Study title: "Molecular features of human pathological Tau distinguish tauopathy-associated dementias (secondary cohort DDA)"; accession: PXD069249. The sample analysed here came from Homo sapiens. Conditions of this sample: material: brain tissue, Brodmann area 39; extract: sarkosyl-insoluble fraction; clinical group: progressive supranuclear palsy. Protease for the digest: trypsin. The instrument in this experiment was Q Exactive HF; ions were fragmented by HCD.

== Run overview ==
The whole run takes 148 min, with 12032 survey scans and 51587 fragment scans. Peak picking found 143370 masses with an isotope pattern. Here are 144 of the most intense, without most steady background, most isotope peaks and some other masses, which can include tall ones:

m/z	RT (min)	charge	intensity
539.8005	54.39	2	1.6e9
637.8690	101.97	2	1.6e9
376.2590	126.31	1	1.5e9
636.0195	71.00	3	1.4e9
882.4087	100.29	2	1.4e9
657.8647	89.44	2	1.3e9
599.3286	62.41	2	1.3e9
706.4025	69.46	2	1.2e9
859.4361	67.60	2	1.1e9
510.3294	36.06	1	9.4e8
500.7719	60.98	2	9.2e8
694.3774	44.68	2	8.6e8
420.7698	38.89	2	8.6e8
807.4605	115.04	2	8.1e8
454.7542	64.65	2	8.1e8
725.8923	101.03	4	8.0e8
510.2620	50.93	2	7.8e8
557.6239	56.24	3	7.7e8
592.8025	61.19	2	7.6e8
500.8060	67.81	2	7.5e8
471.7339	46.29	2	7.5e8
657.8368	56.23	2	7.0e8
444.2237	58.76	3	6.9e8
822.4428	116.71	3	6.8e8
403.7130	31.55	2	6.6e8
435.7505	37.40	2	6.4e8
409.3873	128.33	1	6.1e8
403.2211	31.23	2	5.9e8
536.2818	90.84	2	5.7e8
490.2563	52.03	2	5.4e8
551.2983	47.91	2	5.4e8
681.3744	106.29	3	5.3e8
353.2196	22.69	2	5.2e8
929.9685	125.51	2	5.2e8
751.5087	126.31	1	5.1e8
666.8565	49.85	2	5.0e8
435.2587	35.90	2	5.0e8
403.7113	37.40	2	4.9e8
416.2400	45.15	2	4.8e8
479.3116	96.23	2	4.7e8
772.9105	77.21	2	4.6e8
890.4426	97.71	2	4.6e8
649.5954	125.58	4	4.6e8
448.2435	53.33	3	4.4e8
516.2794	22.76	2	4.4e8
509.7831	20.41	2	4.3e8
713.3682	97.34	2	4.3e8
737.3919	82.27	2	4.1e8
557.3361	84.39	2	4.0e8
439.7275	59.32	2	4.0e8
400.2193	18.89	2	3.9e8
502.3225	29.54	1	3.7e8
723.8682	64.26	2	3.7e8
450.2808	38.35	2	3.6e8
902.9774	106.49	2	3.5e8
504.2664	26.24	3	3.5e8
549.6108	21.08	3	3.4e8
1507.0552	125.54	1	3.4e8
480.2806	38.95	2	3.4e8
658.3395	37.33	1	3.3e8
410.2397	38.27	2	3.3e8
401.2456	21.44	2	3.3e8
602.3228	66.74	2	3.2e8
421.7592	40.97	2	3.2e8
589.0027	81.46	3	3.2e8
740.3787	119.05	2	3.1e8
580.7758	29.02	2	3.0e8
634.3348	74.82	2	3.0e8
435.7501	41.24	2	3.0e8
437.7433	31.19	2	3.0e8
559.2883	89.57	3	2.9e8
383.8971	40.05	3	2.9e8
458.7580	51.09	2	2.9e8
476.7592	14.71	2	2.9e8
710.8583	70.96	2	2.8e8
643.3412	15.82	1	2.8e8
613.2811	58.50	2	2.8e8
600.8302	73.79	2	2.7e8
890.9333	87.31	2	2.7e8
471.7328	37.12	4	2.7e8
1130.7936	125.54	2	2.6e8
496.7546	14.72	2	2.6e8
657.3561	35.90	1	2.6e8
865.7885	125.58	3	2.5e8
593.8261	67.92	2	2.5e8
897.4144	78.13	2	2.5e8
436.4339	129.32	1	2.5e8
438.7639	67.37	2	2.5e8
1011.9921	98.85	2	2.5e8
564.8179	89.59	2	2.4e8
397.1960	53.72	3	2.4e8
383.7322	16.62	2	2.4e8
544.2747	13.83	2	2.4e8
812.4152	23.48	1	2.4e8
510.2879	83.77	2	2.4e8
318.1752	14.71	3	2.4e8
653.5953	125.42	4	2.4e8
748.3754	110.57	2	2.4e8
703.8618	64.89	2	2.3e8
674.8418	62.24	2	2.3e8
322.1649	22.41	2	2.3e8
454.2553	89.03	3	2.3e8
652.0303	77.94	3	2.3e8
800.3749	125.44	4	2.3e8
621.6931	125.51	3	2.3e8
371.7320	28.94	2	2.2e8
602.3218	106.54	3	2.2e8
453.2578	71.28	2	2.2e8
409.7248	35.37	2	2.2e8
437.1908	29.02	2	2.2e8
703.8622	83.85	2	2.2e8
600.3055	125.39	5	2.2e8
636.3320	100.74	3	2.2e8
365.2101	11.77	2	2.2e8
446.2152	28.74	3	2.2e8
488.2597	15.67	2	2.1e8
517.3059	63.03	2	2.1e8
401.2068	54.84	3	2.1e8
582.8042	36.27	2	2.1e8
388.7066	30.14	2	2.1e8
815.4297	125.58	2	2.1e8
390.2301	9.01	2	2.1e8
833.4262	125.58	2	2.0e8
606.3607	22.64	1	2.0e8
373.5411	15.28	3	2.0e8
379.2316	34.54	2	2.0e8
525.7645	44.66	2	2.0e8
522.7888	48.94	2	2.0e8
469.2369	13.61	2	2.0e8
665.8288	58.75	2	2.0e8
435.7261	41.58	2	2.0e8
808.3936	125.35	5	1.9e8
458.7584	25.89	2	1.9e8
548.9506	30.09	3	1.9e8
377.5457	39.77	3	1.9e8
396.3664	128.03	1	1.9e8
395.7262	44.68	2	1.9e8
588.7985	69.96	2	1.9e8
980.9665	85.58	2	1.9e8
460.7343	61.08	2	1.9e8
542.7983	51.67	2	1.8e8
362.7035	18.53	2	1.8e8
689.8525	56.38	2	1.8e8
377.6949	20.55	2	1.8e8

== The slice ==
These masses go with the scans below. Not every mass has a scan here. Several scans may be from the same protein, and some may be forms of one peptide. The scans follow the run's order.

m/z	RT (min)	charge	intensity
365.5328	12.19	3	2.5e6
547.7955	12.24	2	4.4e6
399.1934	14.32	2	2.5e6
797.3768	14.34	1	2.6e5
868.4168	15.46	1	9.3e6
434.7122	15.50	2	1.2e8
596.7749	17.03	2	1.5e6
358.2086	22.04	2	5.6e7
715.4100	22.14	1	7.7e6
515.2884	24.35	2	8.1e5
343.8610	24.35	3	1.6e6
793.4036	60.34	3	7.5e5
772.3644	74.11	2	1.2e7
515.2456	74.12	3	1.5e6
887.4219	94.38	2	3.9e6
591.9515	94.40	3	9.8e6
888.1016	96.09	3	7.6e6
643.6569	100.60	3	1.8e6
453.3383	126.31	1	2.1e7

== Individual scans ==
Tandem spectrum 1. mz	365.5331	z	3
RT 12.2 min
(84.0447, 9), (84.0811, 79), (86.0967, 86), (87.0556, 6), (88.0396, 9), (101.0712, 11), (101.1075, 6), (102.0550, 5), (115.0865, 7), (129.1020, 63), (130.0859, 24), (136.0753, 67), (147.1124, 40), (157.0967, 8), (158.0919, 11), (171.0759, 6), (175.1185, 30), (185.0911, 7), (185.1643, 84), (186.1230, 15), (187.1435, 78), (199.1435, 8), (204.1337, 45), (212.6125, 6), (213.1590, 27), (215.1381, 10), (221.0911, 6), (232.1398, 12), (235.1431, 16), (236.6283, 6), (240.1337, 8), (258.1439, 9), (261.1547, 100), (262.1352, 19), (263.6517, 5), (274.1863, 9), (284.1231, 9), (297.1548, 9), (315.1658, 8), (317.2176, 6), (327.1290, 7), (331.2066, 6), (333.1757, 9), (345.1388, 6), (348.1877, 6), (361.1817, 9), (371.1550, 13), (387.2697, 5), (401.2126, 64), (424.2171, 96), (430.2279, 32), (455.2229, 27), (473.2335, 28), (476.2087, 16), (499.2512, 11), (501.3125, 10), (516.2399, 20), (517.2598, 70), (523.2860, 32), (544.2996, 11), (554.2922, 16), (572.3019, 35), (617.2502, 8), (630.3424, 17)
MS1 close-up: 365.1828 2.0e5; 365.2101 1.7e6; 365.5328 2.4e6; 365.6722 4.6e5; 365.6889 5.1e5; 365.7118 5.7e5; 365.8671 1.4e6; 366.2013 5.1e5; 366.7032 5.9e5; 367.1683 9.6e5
Explained peaks: 84.0447 (imm(E-18)); 84.0811 (imm(K-17)); 101.1075 (a1); 102.0550 (imm(E)); 129.1020 (y1-18); 130.0859 (y1-17); 136.0753 (imm(Y)); 147.1124 (y1); 186.1230 (y2-18); 204.1337 (y2); 212.6125 (y4^2+); 240.1337 (b2-18); 258.1439 (b2); 261.1547 (y3); 297.1548 (b3-18); 315.1658 (b3); 345.1388 (int. EGGT); 424.2171 (y4); 455.2229 (b5-18); 473.2335 (b5); 523.2860 (y5); 554.2922 (b6-18); 572.3019 (b6)
Peptide candidates:
1. KEGGTVVYGGK, 99%
Looks chimeric with: VLSPADK, 2+, precursor 365.21. Ions: 213.1590 (b2); 333.1757 (y3); 430.2279 (y4); 517.2598 (y5); 630.3424 (y6)

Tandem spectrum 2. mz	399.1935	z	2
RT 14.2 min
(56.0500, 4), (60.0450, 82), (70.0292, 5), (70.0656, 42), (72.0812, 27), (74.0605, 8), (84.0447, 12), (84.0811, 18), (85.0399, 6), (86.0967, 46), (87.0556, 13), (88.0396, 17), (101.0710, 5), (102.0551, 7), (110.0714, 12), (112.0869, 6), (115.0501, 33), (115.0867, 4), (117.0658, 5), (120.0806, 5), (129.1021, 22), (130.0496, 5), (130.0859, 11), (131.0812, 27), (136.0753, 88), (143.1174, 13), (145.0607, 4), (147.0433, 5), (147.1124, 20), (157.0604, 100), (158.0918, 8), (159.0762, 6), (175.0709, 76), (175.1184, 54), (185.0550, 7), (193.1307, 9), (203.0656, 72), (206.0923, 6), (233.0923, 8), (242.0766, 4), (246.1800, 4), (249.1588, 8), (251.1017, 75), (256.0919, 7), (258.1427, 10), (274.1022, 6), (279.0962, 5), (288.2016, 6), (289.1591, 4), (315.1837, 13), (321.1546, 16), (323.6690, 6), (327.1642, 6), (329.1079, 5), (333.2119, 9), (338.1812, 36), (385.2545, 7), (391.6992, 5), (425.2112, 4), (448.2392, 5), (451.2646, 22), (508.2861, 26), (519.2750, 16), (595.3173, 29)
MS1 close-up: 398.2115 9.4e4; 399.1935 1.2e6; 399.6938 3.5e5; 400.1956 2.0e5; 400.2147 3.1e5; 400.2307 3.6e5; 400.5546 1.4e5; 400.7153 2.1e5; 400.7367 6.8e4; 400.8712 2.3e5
Explained peaks: 60.0450 (a1); 86.0967 (imm(L/I)); 88.0396 (imm(D)); 112.0869 (imm(R-17)); 117.0658 (int. SG-28); 136.0753 (imm(Y)); 145.0607 (int. SG); 158.0918 (y1-17); 175.0709 (a2); 175.1184 (y1); 185.0550 (b2-18); 203.0656 (b2); 258.1427 (int. SGL); 289.1591 (y5-18^2+); 321.1546 (y2-17); 329.1079 (b4-18); 338.1812 (y2); 451.2646 (y3); 508.2861 (y4); 595.3173 (y5)
Peptide candidates:
1. SDSGLYR, 98%

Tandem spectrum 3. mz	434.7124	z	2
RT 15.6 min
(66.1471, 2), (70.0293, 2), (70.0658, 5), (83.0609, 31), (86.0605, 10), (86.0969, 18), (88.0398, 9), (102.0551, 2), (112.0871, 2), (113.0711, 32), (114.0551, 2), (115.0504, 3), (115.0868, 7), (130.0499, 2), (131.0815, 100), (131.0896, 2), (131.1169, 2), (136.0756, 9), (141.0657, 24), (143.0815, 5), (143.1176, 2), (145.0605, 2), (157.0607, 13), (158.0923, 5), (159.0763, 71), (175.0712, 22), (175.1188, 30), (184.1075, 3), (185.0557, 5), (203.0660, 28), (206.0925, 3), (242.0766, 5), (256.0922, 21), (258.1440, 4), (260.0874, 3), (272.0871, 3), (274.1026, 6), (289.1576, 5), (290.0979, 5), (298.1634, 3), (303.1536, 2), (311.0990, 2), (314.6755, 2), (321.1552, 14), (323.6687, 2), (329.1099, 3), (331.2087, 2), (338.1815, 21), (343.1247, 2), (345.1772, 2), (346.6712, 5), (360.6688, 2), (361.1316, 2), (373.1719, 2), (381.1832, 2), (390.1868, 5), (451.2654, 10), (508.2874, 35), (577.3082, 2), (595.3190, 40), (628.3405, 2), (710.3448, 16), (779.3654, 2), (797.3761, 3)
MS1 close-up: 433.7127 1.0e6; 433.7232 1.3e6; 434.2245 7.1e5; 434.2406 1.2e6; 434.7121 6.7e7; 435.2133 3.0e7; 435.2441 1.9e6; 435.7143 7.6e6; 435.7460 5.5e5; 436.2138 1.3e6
Compared with scan 2, the neutral mass is about 71.04 Da heavier. Recurring here: that scan's y1, y2, y3, y4 and y5. Shifted by that mass: scan 2's b2 to 274.1026 (b3 here).
Explained peaks: 86.0969 (imm(L/I)); 88.0398 (imm(D)); 112.0871 (imm(R-17)); 131.0815 (a2); 136.0756 (imm(Y)); 141.0657 (b2-18); 145.0605 (int. SG); 158.0923 (y1-17); 159.0763 (b2); 175.0712 (int. SD-28); 175.1188 (y1); 185.0557 (int. SD-18); 203.0660 (int. SD); 242.0766 (int. DSG-18); 256.0922 (b3-18); 258.1440 (int. SGL); 260.0874 (int. DSG); 272.0871 (int. SDS-18); 274.1026 (b3); 289.1576 (y5-18^2+); 290.0979 (int. SDS); 298.1634 (y5^2+); 321.1552 (y2-17); 338.1815 (y2); 343.1247 (b4-18); 346.6712 (y6-18^2+); 361.1316 (b4); 373.1719 (int. DSGL); 390.1868 (y7-18^2+); 451.2654 (y3); 508.2874 (y4); 577.3082 (y5-18); 595.3190 (y5); 710.3448 (y6); 779.3654 (y7-18); 797.3761 (y7)
Peptide candidates:
1. ASDSGLYR, 99%

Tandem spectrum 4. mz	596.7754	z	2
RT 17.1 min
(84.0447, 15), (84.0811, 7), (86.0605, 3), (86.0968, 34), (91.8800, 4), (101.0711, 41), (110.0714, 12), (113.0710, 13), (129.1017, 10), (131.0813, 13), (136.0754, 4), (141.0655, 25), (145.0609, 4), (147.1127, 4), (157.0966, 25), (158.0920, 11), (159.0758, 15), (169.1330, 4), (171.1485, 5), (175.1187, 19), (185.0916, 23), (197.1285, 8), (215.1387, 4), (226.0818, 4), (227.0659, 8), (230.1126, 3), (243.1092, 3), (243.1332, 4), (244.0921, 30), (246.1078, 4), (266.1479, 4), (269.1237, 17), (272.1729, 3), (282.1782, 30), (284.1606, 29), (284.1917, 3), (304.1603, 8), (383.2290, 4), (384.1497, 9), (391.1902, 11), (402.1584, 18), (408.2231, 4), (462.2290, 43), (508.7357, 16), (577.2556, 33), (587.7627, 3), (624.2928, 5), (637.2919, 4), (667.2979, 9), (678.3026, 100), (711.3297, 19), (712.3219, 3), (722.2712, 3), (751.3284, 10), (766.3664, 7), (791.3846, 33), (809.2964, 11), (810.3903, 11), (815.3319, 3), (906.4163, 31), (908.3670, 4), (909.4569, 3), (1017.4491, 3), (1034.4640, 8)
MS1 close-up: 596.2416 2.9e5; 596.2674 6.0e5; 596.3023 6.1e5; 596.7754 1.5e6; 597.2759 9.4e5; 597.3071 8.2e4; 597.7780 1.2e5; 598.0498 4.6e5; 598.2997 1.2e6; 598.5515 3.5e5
Explained peaks: 84.0447 (imm(E-18)); 86.0968 (imm(L/I)); 101.0711 (imm(Q)); 131.0813 (a2); 141.0655 (b2-18); 158.0920 (y1-17); 159.0758 (b2); 175.1187 (y1); 197.1285 (int. IT-18); 215.1387 (int. IT); 230.1126 (int. TQ); 244.0921 (int. QD); 269.1237 (b3-18); 304.1603 (y2); 384.1497 (b4-18); 391.1902 (y3); 402.1584 (b4); 462.2290 (y4); 508.7357 (y9-18^2+); 577.2556 (y5); 587.7627 (precursor-18^2+); 678.3026 (y6); 791.3846 (y7); 906.4163 (y8); 1017.4491 (y9-17); 1034.4640 (y9)
Peptide candidates:
1. GTQDITDASER, 99%

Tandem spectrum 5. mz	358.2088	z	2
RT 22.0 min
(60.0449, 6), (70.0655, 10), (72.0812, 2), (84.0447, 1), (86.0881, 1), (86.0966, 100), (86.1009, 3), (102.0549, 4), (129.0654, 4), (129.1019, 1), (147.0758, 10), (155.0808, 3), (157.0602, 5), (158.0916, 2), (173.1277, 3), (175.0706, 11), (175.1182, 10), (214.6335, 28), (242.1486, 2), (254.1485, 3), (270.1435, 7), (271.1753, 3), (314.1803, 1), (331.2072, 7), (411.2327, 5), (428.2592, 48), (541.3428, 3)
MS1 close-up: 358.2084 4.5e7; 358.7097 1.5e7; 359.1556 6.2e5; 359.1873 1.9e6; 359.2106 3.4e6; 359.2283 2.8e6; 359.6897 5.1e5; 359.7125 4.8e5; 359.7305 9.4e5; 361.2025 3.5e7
Explained peaks: 60.0449 (a1); 70.0655 (imm(P)); 72.0812 (imm(V)); 86.0966 (imm(L/I)); 147.0758 (a2); 155.0808 (int. PG); 157.0602 (b2-18); 158.0916 (y1-17); 175.0706 (b2); 175.1182 (y1); 214.6335 (y4^2+); 254.1485 (int. PGV); 270.1435 (b3-18); 271.1753 (y5^2+); 314.1803 (y3-17); 331.2072 (y3); 411.2327 (y4-17); 428.2592 (y4); 541.3428 (y5)
Peptide candidates:
1. SSLPGVR, 99%

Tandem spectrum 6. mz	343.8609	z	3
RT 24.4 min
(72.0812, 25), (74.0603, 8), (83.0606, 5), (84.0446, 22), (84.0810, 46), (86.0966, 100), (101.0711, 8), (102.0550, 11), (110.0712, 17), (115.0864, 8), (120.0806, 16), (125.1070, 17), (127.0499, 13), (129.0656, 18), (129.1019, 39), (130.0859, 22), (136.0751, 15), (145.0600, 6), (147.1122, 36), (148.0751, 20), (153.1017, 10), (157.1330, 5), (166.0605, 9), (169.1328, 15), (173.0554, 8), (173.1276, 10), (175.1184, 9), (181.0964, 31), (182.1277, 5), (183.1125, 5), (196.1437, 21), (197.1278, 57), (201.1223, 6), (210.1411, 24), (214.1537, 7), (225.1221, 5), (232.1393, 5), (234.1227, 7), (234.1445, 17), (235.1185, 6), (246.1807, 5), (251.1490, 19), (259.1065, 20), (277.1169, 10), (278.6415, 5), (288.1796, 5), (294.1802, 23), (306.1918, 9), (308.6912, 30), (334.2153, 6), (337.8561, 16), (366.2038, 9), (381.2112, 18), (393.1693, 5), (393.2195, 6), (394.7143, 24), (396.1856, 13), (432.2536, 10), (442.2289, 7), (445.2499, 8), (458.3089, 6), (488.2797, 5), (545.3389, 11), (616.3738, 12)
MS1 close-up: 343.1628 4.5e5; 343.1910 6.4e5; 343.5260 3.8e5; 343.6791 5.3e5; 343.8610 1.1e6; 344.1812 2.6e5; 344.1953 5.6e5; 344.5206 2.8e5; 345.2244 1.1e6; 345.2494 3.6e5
Explained peaks: 74.0603 (y1^2+); 84.0446 (imm(E-18)); 84.0810 (imm(K-17)); 86.0966 (imm(L/I)); 101.0711 (a1); 102.0550 (imm(E)); 129.1019 (y1-18); 130.0859 (y1-17); 147.1122 (y1); 214.1537 (a2); 225.1221 (b2-17); 308.6912 (y5^2+); 337.8561 (precursor-18^3+); 366.2038 (y6^2+); 394.7143 (y7^2+); 396.1856 (b4-18); 432.2536 (y3); 442.2289 (b8^2+); 545.3389 (y4); 616.3738 (y5)
Peptide candidates:
1. QIGDALREK, 99%

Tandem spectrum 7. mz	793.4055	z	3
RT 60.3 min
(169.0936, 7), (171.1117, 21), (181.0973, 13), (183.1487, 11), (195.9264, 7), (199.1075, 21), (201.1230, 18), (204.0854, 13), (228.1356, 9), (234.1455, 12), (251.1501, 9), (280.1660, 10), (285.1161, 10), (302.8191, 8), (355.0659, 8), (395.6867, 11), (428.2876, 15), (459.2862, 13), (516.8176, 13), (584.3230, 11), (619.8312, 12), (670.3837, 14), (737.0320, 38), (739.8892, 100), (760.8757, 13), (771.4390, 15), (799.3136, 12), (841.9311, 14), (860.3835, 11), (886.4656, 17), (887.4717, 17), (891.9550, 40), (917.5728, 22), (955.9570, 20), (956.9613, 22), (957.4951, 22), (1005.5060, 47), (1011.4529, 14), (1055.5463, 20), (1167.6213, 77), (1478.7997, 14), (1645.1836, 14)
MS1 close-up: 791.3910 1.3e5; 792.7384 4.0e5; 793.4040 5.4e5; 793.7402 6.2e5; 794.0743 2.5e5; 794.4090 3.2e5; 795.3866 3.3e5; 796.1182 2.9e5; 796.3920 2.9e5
Explained peaks: 171.1117 (b2); 428.2876 (y4); 459.2862 (y8^2+); 739.8892 (y13^2+); 917.5728 (y8); 955.9570 (y17^2+); 1005.5060 (y18^2+); 1478.7997 (y13)
Peptide candidates:
1. VAPTVETSDPYADDPVRHPALK, 90%

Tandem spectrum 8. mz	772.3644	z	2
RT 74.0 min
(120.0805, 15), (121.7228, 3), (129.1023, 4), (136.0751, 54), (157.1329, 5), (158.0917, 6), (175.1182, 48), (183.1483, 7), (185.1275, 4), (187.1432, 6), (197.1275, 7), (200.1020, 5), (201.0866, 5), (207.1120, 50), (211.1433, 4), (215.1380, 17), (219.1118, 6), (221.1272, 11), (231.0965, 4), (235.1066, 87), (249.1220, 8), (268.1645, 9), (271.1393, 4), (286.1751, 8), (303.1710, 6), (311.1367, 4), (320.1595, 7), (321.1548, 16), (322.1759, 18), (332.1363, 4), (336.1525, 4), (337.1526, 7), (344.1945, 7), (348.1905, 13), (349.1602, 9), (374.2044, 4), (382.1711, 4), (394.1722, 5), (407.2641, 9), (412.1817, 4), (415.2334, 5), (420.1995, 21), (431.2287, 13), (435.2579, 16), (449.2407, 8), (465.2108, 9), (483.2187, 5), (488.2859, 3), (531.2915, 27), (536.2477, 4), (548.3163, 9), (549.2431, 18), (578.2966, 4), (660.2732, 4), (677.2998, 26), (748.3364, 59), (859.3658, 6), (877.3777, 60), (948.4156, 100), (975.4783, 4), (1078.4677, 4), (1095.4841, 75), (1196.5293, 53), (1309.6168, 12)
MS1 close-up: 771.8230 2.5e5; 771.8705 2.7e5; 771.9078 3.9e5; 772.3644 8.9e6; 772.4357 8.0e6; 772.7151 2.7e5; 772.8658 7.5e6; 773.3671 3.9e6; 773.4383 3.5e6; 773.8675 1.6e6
Explained peaks: 120.0805 (imm(F)); 136.0751 (imm(Y)); 157.1329 (int. AL-28); 158.0917 (y1-17); 175.1182 (y1); 185.1275 (int. AL); 187.1432 (int. LT-28); 197.1275 (int. LT-18); 200.1020 (int. AQ); 201.0866 (int. AE); 207.1120 (a2); 215.1380 (int. LT); 219.1118 (int. FA); 221.1272 (int. TF-28); 235.1066 (b2); 249.1220 (int. TF); 268.1645 (int. ALT-18); 286.1751 (int. ALT); 320.1595 (int. TFA); 332.1363 (y2-17); 348.1905 (b3); 349.1602 (y2); 420.1995 (y3); 431.2287 (b4-18); 449.2407 (b4); 549.2431 (y4); 578.2966 (b5-18); 660.2732 (y5-17); 677.2998 (y5); 748.3364 (y6); 859.3658 (y7-18); 877.3777 (y7); 948.4156 (y8); 1095.4841 (y9); 1196.5293 (y10); 1309.6168 (y11)
Peptide candidates:
1. YALTFAEAQEAC[Propionamide]R, 99%

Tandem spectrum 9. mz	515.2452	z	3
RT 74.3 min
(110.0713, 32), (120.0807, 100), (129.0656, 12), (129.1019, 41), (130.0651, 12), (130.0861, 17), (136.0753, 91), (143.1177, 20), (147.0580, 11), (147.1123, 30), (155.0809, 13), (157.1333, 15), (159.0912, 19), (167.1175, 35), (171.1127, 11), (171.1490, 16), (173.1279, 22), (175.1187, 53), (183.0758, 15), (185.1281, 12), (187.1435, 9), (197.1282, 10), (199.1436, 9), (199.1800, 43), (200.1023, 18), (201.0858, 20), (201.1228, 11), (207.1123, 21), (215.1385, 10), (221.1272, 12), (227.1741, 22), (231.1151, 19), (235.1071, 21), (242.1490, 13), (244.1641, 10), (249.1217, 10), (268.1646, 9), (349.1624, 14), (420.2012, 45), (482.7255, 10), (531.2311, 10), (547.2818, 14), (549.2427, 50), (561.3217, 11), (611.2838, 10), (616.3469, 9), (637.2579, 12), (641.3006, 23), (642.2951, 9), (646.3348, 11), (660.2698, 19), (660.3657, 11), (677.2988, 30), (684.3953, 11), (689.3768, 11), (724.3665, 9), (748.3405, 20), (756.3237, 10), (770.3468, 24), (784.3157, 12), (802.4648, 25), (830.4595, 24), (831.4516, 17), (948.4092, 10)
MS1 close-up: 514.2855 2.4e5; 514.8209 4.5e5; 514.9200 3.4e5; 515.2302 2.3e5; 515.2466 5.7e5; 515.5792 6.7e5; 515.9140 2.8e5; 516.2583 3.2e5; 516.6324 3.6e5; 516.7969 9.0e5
Same neutral mass as scan 8, in a different charge state and at about the same time. The peaks in common include that scan's b2, y1, y2, y3, y4, y5, y6 and y8.
Explained peaks: 120.0807 (imm(F)); 136.0753 (imm(Y)); 175.1187 (y1); 207.1123 (a2); 235.1071 (b2); 349.1624 (y2); 420.2012 (y3); 531.2311 (y4-18); 549.2427 (y4); 660.2698 (y5-17); 677.2988 (y5); 748.3405 (y6); 948.4092 (y8)
Peptide candidates:
1. YALTFAEAQEAC[Propionamide]R, 99%

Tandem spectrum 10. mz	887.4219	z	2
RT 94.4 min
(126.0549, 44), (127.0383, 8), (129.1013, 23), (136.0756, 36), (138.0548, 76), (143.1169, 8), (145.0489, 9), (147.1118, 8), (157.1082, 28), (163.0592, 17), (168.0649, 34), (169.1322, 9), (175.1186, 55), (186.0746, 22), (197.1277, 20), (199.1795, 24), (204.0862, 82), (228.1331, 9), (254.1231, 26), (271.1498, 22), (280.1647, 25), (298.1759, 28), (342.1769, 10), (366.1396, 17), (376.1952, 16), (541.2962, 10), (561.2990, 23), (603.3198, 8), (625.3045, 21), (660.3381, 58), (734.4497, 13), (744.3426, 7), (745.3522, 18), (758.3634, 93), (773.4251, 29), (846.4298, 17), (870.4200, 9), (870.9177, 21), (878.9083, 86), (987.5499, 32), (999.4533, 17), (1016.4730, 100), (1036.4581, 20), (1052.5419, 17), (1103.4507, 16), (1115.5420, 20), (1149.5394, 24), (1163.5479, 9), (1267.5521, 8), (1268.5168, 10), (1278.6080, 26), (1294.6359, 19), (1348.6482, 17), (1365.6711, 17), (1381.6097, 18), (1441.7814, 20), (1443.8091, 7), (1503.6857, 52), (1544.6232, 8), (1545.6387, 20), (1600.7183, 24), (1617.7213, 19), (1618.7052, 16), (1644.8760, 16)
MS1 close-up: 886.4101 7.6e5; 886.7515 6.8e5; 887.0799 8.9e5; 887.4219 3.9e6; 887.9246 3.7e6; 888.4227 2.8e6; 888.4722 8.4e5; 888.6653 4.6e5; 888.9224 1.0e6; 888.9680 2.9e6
Explained peaks: 136.0756 (imm(Y)); 157.1082 (y1-18); 175.1186 (y1); 254.1231 (b2-17); 271.1498 (b2); 376.1952 (y3-17); 625.3045 (b5); 758.3634 (y6); 878.9083 (precursor-17^2+); 999.4533 (b8-17); 1016.4730 (b8); 1036.4581 (y8); 1115.5420 (b9); 1149.5394 (y9); 1278.6080 (b10); 1381.6097 (b11); 1503.6857 (y12); 1600.7183 (y13-17); 1617.7213 (y13)
Peptide candidates:
1. RNPQELYDVYCFAR, 99%

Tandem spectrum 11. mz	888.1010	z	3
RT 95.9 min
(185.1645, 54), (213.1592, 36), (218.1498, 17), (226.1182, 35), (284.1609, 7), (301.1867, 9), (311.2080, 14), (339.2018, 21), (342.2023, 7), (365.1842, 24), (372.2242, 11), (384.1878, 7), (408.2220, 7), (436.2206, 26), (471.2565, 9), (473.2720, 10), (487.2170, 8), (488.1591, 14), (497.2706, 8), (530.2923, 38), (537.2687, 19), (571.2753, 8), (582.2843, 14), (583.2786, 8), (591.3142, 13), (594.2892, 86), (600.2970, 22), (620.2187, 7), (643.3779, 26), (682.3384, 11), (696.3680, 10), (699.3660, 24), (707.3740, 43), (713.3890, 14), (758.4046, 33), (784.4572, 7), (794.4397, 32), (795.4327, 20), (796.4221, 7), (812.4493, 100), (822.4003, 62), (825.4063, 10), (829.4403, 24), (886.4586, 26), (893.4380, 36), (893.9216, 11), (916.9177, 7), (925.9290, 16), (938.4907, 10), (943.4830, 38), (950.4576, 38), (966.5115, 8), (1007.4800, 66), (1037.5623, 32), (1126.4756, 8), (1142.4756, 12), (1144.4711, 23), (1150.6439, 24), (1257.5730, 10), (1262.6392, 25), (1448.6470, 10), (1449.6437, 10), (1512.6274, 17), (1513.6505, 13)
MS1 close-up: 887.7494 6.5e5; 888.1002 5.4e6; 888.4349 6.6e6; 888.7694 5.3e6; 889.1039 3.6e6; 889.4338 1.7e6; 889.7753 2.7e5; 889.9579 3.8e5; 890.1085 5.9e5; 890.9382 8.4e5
Explained peaks: 185.1645 (a2); 213.1592 (b2); 226.1182 (int. PGA); 339.2018 (int. LPGA); 342.2023 (b3); 471.2565 (int. DNKL); 487.2170 (int. EDNK); 571.2753 (b5); 682.3384 (b6-17); 699.3660 (b6); 784.4572 (a7); 794.4397 (b7-18); 795.4327 (b7-17); 812.4493 (b7); 966.5115 (b9); 1037.5623 (b10); 1150.6439 (b11); 1512.6274 (y15)
Peptide candidates:
1. VLEDNKLPGAIC[Propionamide]SLTC[Propionamide]GGADIGTAMA, 90%

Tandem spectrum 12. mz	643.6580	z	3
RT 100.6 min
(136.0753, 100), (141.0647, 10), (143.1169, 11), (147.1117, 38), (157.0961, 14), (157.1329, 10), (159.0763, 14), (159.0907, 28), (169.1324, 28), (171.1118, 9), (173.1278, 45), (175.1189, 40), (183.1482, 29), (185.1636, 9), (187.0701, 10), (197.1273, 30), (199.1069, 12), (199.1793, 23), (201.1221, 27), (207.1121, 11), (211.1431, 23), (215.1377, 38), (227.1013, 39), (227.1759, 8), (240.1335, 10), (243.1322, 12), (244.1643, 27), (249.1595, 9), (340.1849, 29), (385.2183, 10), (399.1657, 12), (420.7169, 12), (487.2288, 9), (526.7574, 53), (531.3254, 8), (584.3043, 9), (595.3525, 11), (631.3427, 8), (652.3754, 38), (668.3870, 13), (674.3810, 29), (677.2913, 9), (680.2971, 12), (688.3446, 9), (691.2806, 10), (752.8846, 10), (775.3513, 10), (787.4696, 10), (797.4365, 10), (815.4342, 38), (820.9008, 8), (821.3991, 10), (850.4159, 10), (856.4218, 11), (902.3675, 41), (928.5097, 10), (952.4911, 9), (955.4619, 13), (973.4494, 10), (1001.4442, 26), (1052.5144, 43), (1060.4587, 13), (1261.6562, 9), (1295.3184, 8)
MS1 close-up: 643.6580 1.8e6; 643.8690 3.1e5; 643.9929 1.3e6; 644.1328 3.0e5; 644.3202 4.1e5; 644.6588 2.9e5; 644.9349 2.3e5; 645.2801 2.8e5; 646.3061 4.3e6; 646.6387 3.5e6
Explained peaks: 136.0753 (imm(Y)); 147.1117 (y1); 157.0961 (b2); 159.0907 (imm(W)); 385.2183 (y3); 595.3525 (y5); 652.3754 (y6); 688.3446 (y12^2+); 691.2806 (b6); 797.4365 (y7-18); 815.4342 (y7); 820.9008 (y14-18^2+); 821.3991 (y14-17^2+); 902.3675 (b8); 928.5097 (y8); 973.4494 (a9); 1001.4442 (b9)
Peptide candidates:
1. VGNPWDPNVLYGPLHTK with a sodium ion in place of a proton (+21.982 Da) (unlocalised), 90%

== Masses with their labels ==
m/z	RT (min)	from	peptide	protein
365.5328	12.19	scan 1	KEGGTVVYGGK	ALDH7A1
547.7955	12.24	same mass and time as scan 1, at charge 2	KEGGTVVYGGK	ALDH7A1
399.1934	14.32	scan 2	SDSGLYR	NCAN (or a close relative)
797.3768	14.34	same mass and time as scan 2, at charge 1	SDSGLYR	NCAN (or a close relative)
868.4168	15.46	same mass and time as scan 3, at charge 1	ASDSGLYR	NCAN
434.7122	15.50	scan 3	ASDSGLYR	NCAN
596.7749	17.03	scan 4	GTQDITDASER	NCAN
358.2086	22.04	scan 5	SSLPGVR	NCAN
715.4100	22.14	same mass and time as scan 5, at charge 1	SSLPGVR	NCAN
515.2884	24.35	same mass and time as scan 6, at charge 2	QIGDALREK	ALDH7A1
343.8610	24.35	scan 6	QIGDALREK	ALDH7A1
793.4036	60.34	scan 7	VAPTVETSDPYADDPVRHPALK	SUOX
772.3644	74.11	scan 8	YALTFAEAQEAC[Propionamide]R	NCAN
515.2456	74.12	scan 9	YALTFAEAQEAC[Propionamide]R	NCAN
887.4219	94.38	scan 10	RNPQELYDVYCFAR	NCAN
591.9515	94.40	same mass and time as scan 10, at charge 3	RNPQELYDVYCFAR	NCAN
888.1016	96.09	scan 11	VLEDNKLPGAIC[Propionamide]SLTC[Propionamide]GGADIGTAMA	ALDH7A1
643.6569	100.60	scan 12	VGNPWDPNVLYGPLHTK plus a sodium ion in place of a proton (+21.982 Da), site not determined	ALDH7A1
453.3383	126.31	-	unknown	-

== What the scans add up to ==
- Scans 1, 6, 11 and 12: 4 peptides of Alpha-aminoadipic semialdehyde dehydrogenase (ALDH7A1, P49419). These scans cover residues 116-124, 237-262, 359-375 and 390-400 of its 539 residues.
- Scans 2, 3, 4, 5, 8, 9 and 10: 6 peptides of Neurocan core protein (NCAN, O14594). These scans cover residues 25-35, 132-139, 171-183, 232-238 and 243-256 of its 1321 residues. 1 of the peptides could also come from a close relative.